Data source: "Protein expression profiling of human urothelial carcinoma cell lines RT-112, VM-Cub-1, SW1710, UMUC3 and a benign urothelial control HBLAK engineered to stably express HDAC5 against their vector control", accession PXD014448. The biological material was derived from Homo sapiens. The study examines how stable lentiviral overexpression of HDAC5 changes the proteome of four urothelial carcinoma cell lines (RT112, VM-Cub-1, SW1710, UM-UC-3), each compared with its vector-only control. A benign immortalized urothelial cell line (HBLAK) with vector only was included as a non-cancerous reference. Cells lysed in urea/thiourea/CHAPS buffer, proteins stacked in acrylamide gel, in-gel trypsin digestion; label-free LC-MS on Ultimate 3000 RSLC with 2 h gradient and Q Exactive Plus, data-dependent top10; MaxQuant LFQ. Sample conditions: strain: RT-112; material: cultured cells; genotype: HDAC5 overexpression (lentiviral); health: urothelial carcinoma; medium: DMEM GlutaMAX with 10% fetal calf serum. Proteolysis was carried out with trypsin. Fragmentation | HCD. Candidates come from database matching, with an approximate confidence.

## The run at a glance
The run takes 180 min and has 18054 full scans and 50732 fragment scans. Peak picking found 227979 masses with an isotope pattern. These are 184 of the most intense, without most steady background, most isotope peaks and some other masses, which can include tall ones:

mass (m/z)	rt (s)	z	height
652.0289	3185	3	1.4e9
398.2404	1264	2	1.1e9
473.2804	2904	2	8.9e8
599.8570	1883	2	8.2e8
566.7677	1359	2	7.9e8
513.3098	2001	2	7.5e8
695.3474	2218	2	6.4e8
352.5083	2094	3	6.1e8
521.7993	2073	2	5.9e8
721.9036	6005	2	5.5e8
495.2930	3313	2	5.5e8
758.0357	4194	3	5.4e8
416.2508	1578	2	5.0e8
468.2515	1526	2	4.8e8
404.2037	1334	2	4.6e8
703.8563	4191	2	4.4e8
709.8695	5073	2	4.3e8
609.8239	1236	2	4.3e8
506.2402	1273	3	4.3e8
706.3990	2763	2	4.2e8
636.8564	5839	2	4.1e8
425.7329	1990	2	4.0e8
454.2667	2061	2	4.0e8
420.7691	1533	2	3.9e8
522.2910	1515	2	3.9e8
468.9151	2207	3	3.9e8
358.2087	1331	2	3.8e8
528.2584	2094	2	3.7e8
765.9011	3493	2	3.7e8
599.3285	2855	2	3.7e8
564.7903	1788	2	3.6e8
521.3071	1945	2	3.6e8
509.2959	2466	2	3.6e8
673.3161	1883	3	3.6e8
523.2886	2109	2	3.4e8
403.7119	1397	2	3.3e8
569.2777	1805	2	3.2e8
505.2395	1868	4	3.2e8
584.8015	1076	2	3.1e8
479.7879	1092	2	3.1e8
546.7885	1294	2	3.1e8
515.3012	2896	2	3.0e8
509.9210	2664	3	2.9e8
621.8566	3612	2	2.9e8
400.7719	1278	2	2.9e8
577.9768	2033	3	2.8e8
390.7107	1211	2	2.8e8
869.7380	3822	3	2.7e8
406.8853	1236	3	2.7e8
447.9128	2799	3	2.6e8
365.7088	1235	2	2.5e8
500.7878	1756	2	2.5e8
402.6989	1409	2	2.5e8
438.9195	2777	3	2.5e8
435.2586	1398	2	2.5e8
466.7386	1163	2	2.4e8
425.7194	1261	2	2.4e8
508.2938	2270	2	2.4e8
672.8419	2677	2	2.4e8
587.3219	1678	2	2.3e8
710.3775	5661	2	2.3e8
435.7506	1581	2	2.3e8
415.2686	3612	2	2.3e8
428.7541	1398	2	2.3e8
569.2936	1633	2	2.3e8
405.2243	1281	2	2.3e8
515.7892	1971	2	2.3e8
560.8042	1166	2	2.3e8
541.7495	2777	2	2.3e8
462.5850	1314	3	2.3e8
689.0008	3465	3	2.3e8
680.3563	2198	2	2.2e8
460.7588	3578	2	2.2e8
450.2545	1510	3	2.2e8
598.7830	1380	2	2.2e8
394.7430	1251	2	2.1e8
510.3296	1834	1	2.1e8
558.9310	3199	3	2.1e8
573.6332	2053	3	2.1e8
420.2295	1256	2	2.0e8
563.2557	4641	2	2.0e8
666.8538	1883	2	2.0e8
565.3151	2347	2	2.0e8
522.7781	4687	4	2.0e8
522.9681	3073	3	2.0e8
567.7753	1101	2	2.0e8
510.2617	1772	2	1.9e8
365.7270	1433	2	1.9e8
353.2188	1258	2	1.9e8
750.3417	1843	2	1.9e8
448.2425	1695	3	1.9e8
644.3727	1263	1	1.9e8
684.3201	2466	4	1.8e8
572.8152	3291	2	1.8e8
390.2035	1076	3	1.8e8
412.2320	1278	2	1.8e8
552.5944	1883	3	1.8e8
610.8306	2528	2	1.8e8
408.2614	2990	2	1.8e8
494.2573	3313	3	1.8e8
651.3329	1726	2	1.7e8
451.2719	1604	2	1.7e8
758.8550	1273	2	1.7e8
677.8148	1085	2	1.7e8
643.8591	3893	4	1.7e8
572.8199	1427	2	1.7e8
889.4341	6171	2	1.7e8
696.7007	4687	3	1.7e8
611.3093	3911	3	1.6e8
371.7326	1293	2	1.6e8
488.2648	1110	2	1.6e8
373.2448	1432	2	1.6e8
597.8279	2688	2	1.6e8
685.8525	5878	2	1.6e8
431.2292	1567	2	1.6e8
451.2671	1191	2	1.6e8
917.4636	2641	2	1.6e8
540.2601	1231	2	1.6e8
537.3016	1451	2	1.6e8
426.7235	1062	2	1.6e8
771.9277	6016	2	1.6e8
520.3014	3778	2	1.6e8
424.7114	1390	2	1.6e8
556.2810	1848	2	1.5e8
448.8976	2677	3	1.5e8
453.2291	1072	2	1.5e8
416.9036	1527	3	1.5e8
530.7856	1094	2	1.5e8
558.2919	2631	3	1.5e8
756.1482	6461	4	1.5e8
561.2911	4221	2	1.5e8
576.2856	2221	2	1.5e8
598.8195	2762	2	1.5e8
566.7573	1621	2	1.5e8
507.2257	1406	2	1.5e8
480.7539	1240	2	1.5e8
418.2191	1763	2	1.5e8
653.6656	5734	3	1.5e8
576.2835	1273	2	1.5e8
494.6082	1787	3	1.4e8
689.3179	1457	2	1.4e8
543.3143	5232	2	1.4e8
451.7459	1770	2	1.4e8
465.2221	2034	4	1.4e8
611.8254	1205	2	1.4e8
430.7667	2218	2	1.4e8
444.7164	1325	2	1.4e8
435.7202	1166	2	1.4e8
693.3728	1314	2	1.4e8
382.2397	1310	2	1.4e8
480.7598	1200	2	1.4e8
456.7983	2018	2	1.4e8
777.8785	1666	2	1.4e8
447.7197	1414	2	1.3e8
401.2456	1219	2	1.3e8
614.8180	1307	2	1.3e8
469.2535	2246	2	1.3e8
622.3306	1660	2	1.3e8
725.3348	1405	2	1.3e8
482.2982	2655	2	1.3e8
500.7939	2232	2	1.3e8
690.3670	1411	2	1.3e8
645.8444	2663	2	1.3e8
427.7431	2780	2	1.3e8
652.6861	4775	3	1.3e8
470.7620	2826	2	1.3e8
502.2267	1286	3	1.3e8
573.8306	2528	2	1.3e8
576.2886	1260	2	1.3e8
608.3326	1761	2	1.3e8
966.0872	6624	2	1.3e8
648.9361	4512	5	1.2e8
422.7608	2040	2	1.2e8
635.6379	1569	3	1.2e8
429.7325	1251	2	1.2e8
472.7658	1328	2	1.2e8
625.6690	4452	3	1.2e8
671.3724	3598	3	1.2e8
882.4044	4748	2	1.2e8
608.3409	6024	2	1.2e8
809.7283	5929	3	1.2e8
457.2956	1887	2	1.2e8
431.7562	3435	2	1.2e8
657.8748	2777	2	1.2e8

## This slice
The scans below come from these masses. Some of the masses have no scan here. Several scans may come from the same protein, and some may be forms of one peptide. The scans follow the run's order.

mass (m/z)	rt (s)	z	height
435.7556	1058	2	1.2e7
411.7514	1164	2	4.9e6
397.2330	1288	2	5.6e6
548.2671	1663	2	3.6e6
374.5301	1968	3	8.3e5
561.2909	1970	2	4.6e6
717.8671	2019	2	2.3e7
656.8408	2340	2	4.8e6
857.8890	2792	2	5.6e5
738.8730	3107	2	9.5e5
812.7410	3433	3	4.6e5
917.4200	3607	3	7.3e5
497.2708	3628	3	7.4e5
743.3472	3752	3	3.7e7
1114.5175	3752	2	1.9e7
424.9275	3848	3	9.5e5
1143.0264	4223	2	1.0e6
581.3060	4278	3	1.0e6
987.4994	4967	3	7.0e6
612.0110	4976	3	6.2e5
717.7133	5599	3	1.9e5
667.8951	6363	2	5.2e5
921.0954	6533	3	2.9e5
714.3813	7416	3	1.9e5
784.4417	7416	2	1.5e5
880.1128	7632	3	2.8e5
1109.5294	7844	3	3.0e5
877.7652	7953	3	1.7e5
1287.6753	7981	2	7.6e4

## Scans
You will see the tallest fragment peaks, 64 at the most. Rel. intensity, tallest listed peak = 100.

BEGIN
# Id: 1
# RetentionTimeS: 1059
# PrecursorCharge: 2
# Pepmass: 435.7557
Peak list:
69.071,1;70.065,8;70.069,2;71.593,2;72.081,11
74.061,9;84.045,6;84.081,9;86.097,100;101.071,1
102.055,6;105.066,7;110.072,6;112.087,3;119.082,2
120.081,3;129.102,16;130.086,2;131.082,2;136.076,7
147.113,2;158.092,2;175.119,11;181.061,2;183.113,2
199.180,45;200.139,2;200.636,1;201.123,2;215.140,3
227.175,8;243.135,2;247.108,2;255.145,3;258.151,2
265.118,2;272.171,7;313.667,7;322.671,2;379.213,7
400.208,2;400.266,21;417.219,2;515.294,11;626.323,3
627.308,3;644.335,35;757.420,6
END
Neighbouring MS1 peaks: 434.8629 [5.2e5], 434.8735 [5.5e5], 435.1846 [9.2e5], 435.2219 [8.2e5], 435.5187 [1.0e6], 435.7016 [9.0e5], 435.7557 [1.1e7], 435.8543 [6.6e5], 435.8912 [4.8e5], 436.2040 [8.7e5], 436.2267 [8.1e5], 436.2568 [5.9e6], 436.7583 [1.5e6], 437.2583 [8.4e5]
Sequences that fit:
  LIEDKPR: 99%
Fragment annotation: 70.065 is P immonium; 84.045 is E-H2O immonium; 84.081 is K-NH3 immonium; 86.097 is L/I immonium; 102.055 is E immonium; 112.087 is R-NH3 immonium; 158.092 is y1-NH3; 175.119 is y1; 199.180 is a2; 215.140 is internal IE-CO; 227.175 is b2; 243.135 is internal IE; 255.145 is y2-NH3; 258.151 is y4^2; 272.171 is y2; 313.667 is y5-H2O^2; 322.671 is y5^2; 379.213 is y6^2; 400.266 is y3; 515.294 is y4; 626.323 is y5-H2O; 627.308 is y5-NH3; 644.335 is y5; 757.420 is y6

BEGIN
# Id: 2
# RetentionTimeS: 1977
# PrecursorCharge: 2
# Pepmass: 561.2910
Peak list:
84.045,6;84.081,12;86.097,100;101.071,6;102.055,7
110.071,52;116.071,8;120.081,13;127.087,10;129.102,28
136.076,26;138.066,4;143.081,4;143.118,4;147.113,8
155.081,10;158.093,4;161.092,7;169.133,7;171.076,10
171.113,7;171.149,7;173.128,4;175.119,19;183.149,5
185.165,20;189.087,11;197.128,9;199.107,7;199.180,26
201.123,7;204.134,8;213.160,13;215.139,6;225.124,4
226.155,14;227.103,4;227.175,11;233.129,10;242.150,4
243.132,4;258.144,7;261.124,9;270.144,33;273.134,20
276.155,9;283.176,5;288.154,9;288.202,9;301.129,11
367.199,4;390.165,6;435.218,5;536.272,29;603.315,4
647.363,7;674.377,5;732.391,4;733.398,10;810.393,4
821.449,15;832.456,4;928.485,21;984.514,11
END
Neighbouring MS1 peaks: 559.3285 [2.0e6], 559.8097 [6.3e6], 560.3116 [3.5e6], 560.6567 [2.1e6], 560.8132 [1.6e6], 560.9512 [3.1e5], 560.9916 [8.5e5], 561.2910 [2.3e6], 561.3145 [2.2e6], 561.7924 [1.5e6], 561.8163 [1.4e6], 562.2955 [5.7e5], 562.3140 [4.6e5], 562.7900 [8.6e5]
Sequences that fit:
  HYFSLGEIR: 99%
Fragment annotation: 84.045 is E-H2O immonium; 86.097 is L/I immonium; 102.055 is E immonium; 110.071 is H immonium; 120.081 is F immonium; 136.076 is Y immonium; 158.093 is y1-NH3; 175.119 is y1; 258.144 is internal SLG; 273.134 is a2; 288.202 is y2; 301.129 is b2; 674.377 is y6; 821.449 is y7; 984.514 is y8

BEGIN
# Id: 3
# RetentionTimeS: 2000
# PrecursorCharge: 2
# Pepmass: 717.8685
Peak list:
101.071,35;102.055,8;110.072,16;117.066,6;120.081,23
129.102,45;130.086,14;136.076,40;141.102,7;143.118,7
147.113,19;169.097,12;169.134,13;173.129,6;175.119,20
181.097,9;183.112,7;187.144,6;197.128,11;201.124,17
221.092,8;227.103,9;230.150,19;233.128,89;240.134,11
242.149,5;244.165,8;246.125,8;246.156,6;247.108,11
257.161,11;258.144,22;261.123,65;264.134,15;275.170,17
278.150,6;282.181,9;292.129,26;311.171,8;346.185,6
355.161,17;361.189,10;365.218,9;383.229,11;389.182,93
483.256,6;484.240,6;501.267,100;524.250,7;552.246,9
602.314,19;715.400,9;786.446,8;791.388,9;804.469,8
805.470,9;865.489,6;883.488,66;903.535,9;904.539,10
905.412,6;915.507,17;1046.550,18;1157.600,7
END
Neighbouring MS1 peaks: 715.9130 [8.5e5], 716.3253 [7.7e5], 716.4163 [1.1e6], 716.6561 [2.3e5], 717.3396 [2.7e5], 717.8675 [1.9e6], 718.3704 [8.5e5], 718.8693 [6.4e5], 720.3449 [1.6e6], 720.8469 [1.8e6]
Sequences that fit:
  PYQYPALTPEQK: 99%
Fragment annotation: 101.071 is Q immonium; 102.055 is E immonium; 129.102 is y1-H2O; 130.086 is y1-NH3; 136.076 is Y immonium; 141.102 is internal PA-CO; 147.113 is y1; 169.097 is internal PA; 227.103 is internal PE; 233.128 is a2; 257.161 is y2-H2O; 258.144 is y2-NH3; 261.123 is b2; 264.134 is internal YQ-CO; 275.170 is y2; 282.181 is internal PAL; 292.129 is internal YQ; 355.161 is internal PEQ; 361.189 is a3; 383.229 is internal PALT; 389.182 is b3; 483.256 is y4-H2O; 484.240 is y4-NH3; 501.267 is y4; 524.250 is a4; 552.246 is b4; 602.314 is y5; 715.400 is y6; 883.488 is y8; 1046.550 is y9

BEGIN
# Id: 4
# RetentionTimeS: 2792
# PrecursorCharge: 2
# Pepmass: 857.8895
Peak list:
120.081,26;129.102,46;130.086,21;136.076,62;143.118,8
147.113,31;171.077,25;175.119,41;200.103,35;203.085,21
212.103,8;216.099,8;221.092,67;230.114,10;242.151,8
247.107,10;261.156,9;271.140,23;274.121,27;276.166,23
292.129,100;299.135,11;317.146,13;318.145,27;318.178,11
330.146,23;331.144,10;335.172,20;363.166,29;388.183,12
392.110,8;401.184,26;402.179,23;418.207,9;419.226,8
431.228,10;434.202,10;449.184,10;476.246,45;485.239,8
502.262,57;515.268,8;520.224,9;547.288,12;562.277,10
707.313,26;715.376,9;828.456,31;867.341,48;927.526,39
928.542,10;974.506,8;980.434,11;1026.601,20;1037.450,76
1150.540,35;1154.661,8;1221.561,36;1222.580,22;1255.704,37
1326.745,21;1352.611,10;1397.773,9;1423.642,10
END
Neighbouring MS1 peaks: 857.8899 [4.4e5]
Sequences that fit:
  YGAAMALGIC[Carbamidomethyl]C[Carbamidomethyl]AGTGNK: 99%
Fragment annotation: 129.102 is y1-H2O; 130.086 is y1-NH3; 136.076 is Y immonium; 147.113 is y1; 200.103 is internal GAA; 203.085 is b2-H2O; 212.103 is internal AGT-H2O; 216.099 is internal GTG; 221.092 is b2; 230.114 is internal AGT; 242.151 is internal ALG; 261.156 is y2; 274.121 is b3-H2O; 292.129 is b3; 318.178 is y3; 331.144 is internal GIC[Carbamidomethyl]; 335.172 is a4; 363.166 is b4; 419.226 is y4; 476.246 is y5; 547.288 is y6; 707.313 is y7; 867.341 is y8; 980.434 is y9; 1037.450 is y10; 1150.540 is y11; 1221.561 is y12; 1352.611 is y13; 1423.642 is y14

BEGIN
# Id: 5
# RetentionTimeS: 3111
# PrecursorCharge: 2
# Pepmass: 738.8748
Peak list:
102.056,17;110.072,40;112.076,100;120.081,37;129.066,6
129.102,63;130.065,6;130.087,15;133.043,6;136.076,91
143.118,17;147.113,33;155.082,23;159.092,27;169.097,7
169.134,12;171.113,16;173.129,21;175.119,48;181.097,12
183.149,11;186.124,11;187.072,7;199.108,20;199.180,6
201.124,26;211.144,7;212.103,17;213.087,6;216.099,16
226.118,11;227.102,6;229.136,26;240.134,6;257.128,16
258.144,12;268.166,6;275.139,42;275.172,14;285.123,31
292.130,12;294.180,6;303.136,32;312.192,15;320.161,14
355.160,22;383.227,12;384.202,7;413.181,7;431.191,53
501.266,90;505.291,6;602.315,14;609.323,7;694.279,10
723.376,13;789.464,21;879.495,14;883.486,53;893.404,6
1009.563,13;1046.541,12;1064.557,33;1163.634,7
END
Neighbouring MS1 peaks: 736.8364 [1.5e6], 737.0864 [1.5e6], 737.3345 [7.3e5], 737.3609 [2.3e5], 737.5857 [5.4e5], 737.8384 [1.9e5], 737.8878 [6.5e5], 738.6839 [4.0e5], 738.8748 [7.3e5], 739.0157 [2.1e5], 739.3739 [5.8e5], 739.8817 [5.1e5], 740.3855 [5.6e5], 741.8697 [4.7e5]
Compared with scan 3, the neutral mass is about 42.01 Da heavier. The peaks in common include scan 3's y1, y2, y4, y5, y8 and y9. Moved by the same mass: scan 3's b2 to 303.136, b3 to 431.191.
Sequences that fit:
  [Acetyl]-PYQYPALTPEQK: 99%
Fragment annotation: 102.056 is E immonium; 112.076 is a1; 129.102 is y1-H2O; 130.087 is y1-NH3; 136.076 is Y immonium; 147.113 is y1; 169.097 is internal PA; 171.113 is internal TP-CO; 181.097 is internal TP-H2O; 199.108 is internal TP; 227.102 is internal PE; 258.144 is y2-NH3; 275.139 is a2; 275.172 is y2; 285.123 is b2-H2O; 292.130 is internal YQ; 294.180 is internal LTP-H2O; 303.136 is b2; 312.192 is internal LTP; 355.160 is internal PEQ; 383.227 is internal PALT; 413.181 is b3-H2O; 431.191 is b3; 501.266 is y4; 602.315 is y5; 609.323 is internal PALTPE; 883.486 is y8; 1046.541 is y9

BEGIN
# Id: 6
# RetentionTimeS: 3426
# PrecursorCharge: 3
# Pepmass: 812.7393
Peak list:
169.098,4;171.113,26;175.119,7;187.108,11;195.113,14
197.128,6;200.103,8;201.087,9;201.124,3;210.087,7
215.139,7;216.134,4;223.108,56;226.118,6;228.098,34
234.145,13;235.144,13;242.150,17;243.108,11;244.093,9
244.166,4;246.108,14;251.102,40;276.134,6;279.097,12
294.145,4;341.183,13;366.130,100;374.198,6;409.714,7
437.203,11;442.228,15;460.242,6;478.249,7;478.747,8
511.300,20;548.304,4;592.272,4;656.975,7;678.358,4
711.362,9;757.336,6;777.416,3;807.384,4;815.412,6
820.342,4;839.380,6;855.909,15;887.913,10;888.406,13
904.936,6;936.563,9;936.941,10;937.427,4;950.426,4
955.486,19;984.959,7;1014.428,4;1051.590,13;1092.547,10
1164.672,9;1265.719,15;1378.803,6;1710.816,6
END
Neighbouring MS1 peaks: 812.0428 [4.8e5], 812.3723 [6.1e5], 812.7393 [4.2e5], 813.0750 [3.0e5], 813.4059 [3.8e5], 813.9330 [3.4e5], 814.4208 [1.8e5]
Sequences that fit: none found

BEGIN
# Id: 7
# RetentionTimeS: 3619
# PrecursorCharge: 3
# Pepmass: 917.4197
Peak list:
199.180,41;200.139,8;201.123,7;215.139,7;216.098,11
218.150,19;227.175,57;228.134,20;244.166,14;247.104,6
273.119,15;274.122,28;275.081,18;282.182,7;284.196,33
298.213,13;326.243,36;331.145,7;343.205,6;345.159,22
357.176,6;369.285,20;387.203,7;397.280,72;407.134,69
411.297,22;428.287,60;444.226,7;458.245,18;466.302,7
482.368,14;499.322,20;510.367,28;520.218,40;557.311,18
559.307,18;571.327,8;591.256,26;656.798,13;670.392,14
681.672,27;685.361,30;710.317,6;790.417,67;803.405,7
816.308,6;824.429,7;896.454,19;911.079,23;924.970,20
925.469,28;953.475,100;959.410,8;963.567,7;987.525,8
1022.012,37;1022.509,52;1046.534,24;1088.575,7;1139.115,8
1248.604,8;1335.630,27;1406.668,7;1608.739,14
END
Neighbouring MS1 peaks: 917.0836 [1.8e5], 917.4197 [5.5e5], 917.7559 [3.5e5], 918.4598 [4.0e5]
Sequences that fit: not identified

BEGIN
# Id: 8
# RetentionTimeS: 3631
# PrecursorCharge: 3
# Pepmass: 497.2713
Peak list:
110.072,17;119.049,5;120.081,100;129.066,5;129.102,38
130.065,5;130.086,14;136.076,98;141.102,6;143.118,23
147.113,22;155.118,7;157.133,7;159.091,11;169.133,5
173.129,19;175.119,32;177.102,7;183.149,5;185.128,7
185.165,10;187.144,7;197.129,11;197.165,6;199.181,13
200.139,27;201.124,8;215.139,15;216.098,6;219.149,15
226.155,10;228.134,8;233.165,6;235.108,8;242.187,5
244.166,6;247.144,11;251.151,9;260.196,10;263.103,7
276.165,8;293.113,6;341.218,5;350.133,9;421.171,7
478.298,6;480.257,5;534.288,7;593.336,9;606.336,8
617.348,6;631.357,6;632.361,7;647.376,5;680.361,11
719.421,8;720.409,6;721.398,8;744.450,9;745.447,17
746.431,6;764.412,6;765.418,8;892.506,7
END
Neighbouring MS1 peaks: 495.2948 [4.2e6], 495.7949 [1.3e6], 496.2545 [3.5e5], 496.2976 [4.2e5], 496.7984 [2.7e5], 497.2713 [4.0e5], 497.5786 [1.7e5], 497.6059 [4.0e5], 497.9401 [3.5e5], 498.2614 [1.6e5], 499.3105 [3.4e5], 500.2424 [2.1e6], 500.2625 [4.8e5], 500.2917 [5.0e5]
Sequences that fit:
  KIYEIYSDFALK: 99%
Fragment annotation: 120.081 is F immonium; 129.102 is y1-H2O; 130.086 is y1-NH3; 136.076 is Y immonium; 147.113 is y1; 242.187 is b2; 260.196 is y2; 350.133 is internal SDF; 421.171 is internal SDFA; 478.298 is y4; 534.288 is b4; 593.336 is y5; 647.376 is b5; 680.361 is y6

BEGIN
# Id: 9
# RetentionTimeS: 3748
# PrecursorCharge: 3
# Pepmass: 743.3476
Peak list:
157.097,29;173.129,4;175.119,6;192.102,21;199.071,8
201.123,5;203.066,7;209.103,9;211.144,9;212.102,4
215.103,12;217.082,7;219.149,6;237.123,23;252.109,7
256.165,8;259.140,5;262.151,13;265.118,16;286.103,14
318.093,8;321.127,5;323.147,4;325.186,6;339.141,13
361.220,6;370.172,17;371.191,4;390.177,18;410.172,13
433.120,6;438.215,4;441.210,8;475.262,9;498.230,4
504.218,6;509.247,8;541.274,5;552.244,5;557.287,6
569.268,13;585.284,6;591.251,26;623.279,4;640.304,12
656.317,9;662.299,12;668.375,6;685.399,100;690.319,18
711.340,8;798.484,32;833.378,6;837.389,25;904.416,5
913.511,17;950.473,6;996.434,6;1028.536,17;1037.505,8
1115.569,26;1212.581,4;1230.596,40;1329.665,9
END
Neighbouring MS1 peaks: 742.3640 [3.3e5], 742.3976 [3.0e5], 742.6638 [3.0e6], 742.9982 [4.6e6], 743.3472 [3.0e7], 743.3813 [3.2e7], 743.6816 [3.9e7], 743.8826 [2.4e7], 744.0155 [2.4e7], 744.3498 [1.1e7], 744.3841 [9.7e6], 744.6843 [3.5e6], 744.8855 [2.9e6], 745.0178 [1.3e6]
Sequences that fit:
  YTPSGQAGAAASESLFVSNHAY: 90%
Fragment annotation: 237.123 is a2; 265.118 is b2; 323.147 is internal NHA; 339.141 is internal SNH; 370.172 is internal PSGQ; 390.177 is y3; 441.210 is internal PSGQA; 498.230 is internal PSGQAG; 504.218 is y4; 591.251 is y5; 690.319 is y6; 833.378 is b9; 837.389 is y7; 904.416 is b10; 950.473 is y8; 1037.505 is y9

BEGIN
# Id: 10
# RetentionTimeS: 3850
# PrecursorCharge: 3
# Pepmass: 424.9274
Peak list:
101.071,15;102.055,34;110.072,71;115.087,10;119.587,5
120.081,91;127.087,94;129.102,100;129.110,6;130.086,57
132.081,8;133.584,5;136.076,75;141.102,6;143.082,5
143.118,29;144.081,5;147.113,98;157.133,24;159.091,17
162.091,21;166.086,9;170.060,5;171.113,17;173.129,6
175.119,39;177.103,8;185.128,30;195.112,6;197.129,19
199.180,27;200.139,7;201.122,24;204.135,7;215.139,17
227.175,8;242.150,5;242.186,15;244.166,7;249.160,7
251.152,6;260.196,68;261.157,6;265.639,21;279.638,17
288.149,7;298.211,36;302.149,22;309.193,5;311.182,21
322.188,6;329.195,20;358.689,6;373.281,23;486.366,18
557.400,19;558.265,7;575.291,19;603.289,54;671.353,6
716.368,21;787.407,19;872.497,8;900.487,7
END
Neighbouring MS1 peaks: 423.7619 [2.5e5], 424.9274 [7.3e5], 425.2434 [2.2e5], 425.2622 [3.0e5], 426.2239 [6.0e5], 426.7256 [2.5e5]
Sequences that fit:
  [Carbamidomethyl]-PRYELALILK: 65%
Fragment annotation: 102.055 is E immonium; 127.087 is a1; 129.102 is y1-H2O; 130.086 is y1-NH3; 136.076 is Y immonium; 147.113 is y1; 157.133 is internal LA-CO; 185.128 is internal LA; 199.180 is internal LI-CO; 227.175 is internal LI; 242.186 is y2-H2O; 260.196 is y2; 298.211 is internal LAL; 302.149 is b4^2; 311.182 is b2; 358.689 is b5^2; 373.281 is y3; 486.366 is y4; 557.400 is y5; 575.291 is a4; 603.289 is b4; 716.368 is b5; 787.407 is b6; 872.497 is a7; 900.487 is b7

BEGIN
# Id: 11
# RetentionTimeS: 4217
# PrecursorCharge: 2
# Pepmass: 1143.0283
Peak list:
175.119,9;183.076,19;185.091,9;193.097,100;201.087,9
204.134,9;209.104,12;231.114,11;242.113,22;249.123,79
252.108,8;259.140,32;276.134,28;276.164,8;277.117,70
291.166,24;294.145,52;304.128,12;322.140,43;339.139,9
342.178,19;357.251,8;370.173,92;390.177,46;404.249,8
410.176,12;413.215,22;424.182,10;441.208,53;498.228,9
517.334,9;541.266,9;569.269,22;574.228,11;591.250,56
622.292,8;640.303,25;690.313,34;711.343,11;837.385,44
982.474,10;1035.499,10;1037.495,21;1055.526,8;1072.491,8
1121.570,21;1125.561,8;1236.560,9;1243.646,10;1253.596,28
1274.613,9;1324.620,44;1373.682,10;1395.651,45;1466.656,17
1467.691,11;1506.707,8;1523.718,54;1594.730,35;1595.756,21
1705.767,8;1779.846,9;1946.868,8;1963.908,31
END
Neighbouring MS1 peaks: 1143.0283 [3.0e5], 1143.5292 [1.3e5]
Sequences that fit: not identified

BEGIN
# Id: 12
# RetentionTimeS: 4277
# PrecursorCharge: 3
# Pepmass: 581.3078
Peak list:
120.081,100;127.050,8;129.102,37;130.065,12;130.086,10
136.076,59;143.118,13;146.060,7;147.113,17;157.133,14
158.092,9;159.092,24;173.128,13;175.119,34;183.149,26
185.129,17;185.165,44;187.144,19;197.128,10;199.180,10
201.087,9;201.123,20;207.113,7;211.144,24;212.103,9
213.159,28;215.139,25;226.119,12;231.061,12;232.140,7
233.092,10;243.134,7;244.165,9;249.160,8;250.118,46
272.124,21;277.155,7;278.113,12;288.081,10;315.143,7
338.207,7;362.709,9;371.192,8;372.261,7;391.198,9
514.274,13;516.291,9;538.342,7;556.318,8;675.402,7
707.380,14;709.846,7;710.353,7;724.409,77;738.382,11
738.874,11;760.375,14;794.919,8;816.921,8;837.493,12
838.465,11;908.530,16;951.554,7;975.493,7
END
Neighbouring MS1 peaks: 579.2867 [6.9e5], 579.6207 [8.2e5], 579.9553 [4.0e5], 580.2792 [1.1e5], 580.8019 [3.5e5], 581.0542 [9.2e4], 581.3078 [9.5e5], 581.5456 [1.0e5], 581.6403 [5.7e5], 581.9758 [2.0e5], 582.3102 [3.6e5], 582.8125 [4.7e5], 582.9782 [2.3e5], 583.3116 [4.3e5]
Sequences that fit:
  NYLAEGWALPITHTR: 99%
Fragment annotation: 136.076 is Y immonium; 158.092 is y1-NH3; 159.092 is W immonium; 175.119 is y1; 250.118 is a2; 278.113 is b2; 315.143 is internal GWA; 362.709 is y6^2; 371.192 is internal LAEG; 391.198 is b3; 514.274 is y4; 707.380 is y6-NH3; 724.409 is y6; 837.493 is y7; 908.530 is y8

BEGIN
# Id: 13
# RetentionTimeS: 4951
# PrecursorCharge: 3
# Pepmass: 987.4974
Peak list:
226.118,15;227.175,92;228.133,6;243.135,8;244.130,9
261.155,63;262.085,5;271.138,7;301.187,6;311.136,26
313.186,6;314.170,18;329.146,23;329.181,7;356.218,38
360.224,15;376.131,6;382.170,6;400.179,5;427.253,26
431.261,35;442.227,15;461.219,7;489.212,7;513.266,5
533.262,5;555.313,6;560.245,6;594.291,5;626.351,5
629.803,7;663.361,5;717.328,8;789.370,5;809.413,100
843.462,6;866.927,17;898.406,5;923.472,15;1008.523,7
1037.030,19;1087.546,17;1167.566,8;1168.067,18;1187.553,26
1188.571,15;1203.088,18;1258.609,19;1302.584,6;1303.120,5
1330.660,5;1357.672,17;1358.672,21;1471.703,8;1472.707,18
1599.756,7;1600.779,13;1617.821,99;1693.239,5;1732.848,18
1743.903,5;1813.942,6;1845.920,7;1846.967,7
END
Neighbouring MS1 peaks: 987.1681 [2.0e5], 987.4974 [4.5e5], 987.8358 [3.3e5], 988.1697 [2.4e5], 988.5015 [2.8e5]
Sequences that fit: not identified

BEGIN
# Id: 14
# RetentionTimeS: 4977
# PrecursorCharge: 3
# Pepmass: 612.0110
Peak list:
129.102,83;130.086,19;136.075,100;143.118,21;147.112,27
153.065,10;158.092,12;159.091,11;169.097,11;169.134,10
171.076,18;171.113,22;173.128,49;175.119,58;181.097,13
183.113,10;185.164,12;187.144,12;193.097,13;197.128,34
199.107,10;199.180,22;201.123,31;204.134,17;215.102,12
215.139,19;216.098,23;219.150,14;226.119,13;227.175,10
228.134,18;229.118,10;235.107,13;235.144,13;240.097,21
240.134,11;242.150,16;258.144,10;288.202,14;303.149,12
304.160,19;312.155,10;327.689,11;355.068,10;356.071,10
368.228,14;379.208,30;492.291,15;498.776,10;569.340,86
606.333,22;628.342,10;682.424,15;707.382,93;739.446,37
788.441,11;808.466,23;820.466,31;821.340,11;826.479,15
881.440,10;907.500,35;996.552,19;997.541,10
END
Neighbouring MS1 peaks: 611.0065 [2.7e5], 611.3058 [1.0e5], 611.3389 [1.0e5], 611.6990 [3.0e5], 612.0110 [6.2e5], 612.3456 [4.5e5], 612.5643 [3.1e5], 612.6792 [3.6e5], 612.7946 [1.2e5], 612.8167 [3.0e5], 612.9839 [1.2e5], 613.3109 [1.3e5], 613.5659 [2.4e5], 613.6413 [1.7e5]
Sequences that fit:
  RLIADLGSTSITNLGFR: 99%
Fragment annotation: 158.092 is y1-NH3; 175.119 is y1; 219.150 is b4-NH3^2; 240.134 is internal LGS-H2O; 258.144 is internal LGS; 379.208 is y3; 492.291 is y4; 498.776 is b10-H2O^2; 569.340 is b5; 606.333 is y5; 682.424 is b6; 707.382 is y6; 739.446 is b7; 808.466 is b8-H2O; 820.466 is y7; 826.479 is b8; 907.500 is y8; 996.552 is b10-H2O

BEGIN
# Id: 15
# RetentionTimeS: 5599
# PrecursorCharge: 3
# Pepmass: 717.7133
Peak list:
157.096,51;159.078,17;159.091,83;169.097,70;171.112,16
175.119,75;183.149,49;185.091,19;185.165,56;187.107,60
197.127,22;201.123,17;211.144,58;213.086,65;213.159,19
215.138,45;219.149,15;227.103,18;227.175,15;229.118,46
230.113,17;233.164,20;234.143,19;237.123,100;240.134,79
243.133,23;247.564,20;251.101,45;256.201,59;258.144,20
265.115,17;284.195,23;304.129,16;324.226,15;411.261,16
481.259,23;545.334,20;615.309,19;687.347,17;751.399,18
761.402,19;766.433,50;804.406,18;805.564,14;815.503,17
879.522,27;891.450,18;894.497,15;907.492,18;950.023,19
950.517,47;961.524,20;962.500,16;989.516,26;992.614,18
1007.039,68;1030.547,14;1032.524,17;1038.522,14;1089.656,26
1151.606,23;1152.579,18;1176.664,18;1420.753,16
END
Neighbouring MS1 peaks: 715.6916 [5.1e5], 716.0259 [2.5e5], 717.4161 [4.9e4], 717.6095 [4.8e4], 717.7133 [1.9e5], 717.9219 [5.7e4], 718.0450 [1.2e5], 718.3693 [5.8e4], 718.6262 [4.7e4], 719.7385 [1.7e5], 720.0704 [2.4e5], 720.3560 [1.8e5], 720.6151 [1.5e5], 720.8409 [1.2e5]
Sequences that fit: unknown

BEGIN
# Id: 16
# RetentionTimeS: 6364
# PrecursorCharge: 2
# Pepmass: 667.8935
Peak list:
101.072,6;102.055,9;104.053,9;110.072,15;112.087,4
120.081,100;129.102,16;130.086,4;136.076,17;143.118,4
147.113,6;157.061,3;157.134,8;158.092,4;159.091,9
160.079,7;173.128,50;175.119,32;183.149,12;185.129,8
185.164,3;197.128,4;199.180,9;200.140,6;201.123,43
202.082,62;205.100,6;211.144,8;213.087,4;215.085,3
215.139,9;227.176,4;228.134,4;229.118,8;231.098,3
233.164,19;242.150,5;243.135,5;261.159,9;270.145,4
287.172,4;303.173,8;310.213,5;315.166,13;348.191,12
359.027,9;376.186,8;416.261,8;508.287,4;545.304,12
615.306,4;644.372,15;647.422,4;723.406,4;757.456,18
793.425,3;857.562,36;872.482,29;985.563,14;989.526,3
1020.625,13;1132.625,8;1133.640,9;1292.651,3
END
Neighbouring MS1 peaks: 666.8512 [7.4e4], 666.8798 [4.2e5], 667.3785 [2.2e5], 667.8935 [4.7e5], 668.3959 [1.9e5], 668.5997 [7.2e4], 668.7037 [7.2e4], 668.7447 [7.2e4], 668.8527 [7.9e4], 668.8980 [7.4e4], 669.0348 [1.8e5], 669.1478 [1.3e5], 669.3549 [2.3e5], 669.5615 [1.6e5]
Sequences that fit:
  SNIYPIVLFIR: 99%
Fragment annotation: 112.087 is R-NH3 immonium; 120.081 is F immonium; 136.076 is Y immonium; 158.092 is y1-NH3; 175.119 is y1; 202.082 is b2; 287.172 is a3; 310.213 is internal PIV; 315.166 is b3; 647.422 is y5; 857.562 is y7; 1020.625 is y8

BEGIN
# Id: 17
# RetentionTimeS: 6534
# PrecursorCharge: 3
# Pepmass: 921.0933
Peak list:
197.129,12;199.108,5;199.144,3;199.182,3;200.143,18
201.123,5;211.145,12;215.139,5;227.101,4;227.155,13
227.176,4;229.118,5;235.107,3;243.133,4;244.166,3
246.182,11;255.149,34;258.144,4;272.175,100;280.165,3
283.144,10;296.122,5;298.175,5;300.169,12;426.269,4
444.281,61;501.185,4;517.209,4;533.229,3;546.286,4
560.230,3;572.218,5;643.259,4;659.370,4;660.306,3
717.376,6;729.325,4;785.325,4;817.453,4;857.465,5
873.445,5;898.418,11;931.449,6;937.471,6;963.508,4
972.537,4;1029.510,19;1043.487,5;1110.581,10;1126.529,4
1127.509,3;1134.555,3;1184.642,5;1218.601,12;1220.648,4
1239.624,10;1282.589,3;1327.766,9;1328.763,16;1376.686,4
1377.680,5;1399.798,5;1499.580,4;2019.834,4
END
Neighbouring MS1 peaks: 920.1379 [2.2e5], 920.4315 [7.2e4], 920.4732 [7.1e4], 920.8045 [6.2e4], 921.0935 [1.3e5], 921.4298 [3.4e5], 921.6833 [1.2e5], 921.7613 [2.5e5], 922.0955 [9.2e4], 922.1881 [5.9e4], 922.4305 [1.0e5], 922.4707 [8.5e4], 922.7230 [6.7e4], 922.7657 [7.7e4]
Sequences that fit:
  WIYDGELEDTYHEFFVASDPTVK: 90%
Fragment annotation: 246.182 is y2; 258.144 is internal VAS; 272.175 is a2; 280.165 is internal PTV-H2O; 298.175 is internal PTV; 300.169 is b2; 426.269 is y4-H2O; 444.281 is y4; 717.376 is y7; 963.508 is y9; 1110.581 is y10; 1239.624 is y11; 1376.686 is y12; 1377.680 is y12 M+1

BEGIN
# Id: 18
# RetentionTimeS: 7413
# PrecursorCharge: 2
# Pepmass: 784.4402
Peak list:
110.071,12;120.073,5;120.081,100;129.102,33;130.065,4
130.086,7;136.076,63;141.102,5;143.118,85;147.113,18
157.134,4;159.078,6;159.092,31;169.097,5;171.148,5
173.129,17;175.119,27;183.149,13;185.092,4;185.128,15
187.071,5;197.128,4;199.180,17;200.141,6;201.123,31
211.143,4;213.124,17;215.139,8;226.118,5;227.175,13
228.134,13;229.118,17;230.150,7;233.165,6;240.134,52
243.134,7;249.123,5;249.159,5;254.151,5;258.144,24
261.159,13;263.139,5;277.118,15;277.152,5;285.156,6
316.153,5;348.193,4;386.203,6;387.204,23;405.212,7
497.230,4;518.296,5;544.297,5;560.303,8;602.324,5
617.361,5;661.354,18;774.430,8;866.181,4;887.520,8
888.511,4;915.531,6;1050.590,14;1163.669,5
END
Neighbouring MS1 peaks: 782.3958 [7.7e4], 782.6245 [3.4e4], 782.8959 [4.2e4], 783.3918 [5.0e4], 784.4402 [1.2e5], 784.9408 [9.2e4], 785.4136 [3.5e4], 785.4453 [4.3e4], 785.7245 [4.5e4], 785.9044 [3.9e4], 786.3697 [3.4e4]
Sequences that fit:
  [Carbamidomethyl]-LSFLYLITGNLEK: 65%
Fragment annotation: 120.081 is F immonium; 129.102 is y1-H2O; 130.086 is y1-NH3; 136.076 is Y immonium; 143.118 is a1; 147.113 is y1; 159.078 is internal TG; 197.128 is internal IT-H2O; 199.180 is internal LI-CO; 200.141 is internal NL-CO; 215.139 is internal IT; 227.175 is internal LI; 228.134 is internal NL; 230.150 is a2; 233.165 is internal FL-CO; 240.134 is b2-H2O; 243.134 is internal LE; 249.159 is internal LY-CO; 258.144 is b2; 261.159 is internal FL; 277.152 is internal LY; 285.156 is internal GNL; 348.193 is internal SFL; 386.203 is internal ITGN; 387.204 is b3-H2O; 405.212 is b3; 518.296 is b4; 560.303 is y5; 661.354 is y6; 774.430 is y7; 887.520 is y8; 1050.590 is y9; 1163.669 is y10

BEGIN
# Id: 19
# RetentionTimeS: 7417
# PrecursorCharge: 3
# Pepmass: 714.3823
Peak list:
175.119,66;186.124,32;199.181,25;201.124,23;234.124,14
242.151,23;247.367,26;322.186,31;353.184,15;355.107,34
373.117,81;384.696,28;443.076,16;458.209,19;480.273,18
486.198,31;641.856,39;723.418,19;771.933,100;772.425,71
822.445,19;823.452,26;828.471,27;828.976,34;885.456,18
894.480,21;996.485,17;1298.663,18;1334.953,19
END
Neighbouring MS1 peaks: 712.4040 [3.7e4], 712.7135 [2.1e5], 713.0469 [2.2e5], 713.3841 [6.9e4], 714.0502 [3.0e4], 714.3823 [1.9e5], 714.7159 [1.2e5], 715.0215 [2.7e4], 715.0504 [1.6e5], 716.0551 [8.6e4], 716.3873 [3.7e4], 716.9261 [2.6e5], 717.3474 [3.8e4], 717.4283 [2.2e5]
Sequences that fit:
  [Gln->pyro-Glu]-QC[Carbamidomethyl]TLLLFLQRPWEVAQR: 90%
Fragment annotation: 175.119 is y1; 242.151 is internal LQ; 355.107 is b3-H2O; 373.117 is b3; 458.209 is a4; 486.198 is b4; 641.856 is y10^2; 771.933 is y12^2; 828.471 is y13^2; 828.976 is y13^2 M+1; 885.456 is y7

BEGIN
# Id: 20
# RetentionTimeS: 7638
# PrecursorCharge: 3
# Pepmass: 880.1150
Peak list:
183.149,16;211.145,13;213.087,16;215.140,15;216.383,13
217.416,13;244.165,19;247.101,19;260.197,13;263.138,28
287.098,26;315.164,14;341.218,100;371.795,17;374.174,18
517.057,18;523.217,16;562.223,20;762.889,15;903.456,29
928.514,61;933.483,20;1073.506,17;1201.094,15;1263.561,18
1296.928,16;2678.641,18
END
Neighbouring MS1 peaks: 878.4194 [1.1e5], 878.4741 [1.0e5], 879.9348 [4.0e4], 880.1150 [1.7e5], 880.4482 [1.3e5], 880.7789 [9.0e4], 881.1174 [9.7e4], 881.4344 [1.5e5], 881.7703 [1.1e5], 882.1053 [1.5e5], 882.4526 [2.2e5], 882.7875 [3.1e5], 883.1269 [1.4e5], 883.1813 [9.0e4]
Sequences that fit:
  ELPRHPPTFDNLYEYFISRSR with an M+1 precursor: 30%
  AVSHSLNNC[Carbamidomethyl]VNC[Carbamidomethyl]LPGQKDVDVALK: 15%
Fragment annotation (first sequence): 215.140 is a2; 928.514 is b8

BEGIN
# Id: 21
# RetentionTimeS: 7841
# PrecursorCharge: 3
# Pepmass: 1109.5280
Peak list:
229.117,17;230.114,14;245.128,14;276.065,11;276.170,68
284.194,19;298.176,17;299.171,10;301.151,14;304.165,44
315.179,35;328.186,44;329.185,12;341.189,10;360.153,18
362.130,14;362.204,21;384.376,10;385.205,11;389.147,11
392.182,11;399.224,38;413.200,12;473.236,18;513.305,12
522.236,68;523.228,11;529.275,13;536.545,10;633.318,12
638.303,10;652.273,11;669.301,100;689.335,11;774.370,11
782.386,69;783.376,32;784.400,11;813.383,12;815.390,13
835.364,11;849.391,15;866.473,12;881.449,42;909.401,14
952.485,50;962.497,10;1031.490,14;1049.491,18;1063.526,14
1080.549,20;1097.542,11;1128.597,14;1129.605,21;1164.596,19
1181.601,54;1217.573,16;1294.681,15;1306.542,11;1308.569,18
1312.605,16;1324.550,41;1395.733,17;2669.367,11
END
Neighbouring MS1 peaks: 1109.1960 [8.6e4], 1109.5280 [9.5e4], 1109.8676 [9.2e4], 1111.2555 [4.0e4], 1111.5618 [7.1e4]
Sequences that fit: no reliable match

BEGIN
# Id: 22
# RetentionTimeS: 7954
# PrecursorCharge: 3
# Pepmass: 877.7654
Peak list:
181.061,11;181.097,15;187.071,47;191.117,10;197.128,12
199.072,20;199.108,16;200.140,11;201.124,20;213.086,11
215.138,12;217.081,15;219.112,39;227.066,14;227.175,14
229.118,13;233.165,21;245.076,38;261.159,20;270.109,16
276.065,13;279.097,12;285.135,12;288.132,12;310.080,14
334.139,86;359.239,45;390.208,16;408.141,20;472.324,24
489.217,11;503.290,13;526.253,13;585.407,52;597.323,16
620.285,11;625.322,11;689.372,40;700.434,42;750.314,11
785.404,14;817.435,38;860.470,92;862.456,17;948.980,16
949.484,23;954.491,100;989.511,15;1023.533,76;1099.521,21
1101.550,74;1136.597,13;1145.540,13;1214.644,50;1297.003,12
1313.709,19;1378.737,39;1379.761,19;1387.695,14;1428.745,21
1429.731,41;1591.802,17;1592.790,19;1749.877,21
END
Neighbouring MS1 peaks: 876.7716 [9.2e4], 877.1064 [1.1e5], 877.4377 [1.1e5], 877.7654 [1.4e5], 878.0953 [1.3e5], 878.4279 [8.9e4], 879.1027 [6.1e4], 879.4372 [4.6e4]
Sequences that fit:
  DAFATDIFSAYDVLFHQWLQSR with an M+1 precursor: 99%
Fragment annotation: 187.071 is b2; 334.139 is b3; 390.208 is y3; 503.290 is y4; 689.372 is y5; 817.435 is y6; 948.980 is y15^2; 949.484 is y15^2 M+1; 954.491 is y7; 1101.550 is y8; 1214.644 is y9; 1313.709 is y10; 1428.745 is y11; 1591.802 is y12; 1749.877 is y14

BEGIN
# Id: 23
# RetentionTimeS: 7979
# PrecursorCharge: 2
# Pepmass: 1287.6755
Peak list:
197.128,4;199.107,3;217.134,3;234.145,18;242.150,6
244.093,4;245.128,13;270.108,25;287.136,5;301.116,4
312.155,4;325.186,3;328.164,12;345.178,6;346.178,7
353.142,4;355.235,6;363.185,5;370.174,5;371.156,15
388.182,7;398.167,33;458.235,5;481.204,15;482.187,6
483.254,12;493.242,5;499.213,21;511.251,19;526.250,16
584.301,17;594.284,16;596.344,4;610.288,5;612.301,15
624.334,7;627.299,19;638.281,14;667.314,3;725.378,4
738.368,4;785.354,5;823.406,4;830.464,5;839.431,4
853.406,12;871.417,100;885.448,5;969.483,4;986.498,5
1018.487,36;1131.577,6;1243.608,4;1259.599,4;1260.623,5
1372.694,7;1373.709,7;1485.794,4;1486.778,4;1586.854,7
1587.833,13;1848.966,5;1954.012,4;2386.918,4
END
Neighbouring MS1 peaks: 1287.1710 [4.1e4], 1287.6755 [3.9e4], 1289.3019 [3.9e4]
Sequences that fit:
  TPGDQILNFTILQ[Deamidated]IFPFTYESK with an M+1 precursor: 75%
  TPGDQILNFTILQIFPFTYESK with an M+2 precursor: 10%
Fragment annotation (first sequence): 199.107 is b2; 217.134 is internal FP-CO; 234.145 is y2; 242.150 is internal QI; 244.093 is internal DQ; 245.128 is internal FP; 270.108 is internal PGD; 301.116 is internal GDQ; 328.164 is internal PFT-H2O; 345.178 is y3-H2O; 346.178 is internal PFT; 353.142 is b4-H2O; 355.235 is internal QIL; 363.185 is y3; 371.156 is b4; 398.167 is internal PGDQ; 481.204 is b5-H2O; 482.187 is b5-NH3; 493.242 is internal FPFT; 499.213 is b5; 511.251 is internal PGDQI; 526.250 is y4; 584.301 is a6; 594.284 is b6-H2O; 612.301 is b6; 624.334 is internal PGDQIL; 627.299 is y5; 638.281 is internal PFTYE; 725.378 is b7; 839.431 is b8; 853.406 is y7-H2O; 871.417 is y7; 969.483 is b9-NH3; 986.498 is b9; 1018.487 is y8; 1131.577 is y9; 1243.608 is y10-NH3; 1260.623 is y10; 1373.709 is y11; 1486.778 is y12; 1587.833 is y13; 1848.966 is y15

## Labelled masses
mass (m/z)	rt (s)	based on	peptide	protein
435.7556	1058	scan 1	LIEDKPR	SRSF6
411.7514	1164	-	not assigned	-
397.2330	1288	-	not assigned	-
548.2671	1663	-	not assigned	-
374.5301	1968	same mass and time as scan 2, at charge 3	HYFSLGEIR	GALNT1
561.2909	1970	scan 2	HYFSLGEIR	GALNT1
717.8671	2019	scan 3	PYQYPALTPEQK	ALDOA
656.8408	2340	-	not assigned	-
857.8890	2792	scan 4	YGAAMALGIC[Carbamidomethyl]C[Carbamidomethyl]AGTGNK	PSMD1
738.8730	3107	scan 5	[Acetyl]-PYQYPALTPEQK	ALDOA
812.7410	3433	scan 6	not assigned	-
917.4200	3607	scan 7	not assigned	-
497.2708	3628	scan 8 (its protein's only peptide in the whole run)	KIYEIYSDFALK	TRAPPC4 (rests on one peptide)
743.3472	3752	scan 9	YTPSGQAGAAASESLFVSNHAY	ALDOA
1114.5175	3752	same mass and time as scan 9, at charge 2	YTPSGQAGAAASESLFVSNHAY	ALDOA
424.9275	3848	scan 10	[Carbamidomethyl]-PRYELALILK (uncertain)	MRPS6, if the peptide is right
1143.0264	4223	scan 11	not assigned	-
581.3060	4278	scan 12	NYLAEGWALPITHTR	TRAPPC10
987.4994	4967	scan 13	not assigned	-
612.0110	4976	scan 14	RLIADLGSTSITNLGFR	FAM3C
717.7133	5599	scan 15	not assigned	-
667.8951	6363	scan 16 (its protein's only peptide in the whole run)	SNIYPIVLFIR	CARD11 (rests on one peptide)
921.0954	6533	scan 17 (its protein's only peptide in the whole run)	WIYDGELEDTYHEFFVASDPTVK	TUBGCP3 (rests on one peptide)
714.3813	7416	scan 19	[Gln->pyro-Glu]-QC[Carbamidomethyl]TLLLFLQRPWEVAQR	TRAPPC10
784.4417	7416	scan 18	[Carbamidomethyl]-LSFLYLITGNLEK (uncertain)	COPA, if the peptide is right
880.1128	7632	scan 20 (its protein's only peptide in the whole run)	ELPRHPPTFDNLYEYFISRSR with an M+1 precursor (only a guess)	DNAH8, if the peptide is right (rests on one peptide)
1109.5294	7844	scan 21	not assigned	-
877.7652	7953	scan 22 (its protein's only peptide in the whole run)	DAFATDIFSAYDVLFHQWLQSR with an M+1 precursor	MROH1 (rests on one peptide)
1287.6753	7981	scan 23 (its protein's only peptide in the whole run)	TPGDQILNFTILQ[Deamidated]IFPFTYESK with an M+1 precursor (uncertain)	ATP9A (rests on one peptide)

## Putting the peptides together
- Scans 3, 5 and 9: 2 peptides of Fructose-bisphosphate aldolase A (ALDOA, P04075). These scans cover residues 2-13 and 343-364 of its 364 residues.
- Scans 12 and 19: 2 peptides of Trafficking protein particle complex subunit 10 (TRAPPC10, P48553). These scans cover residues 314-330 and 508-522 of its 1259 residues.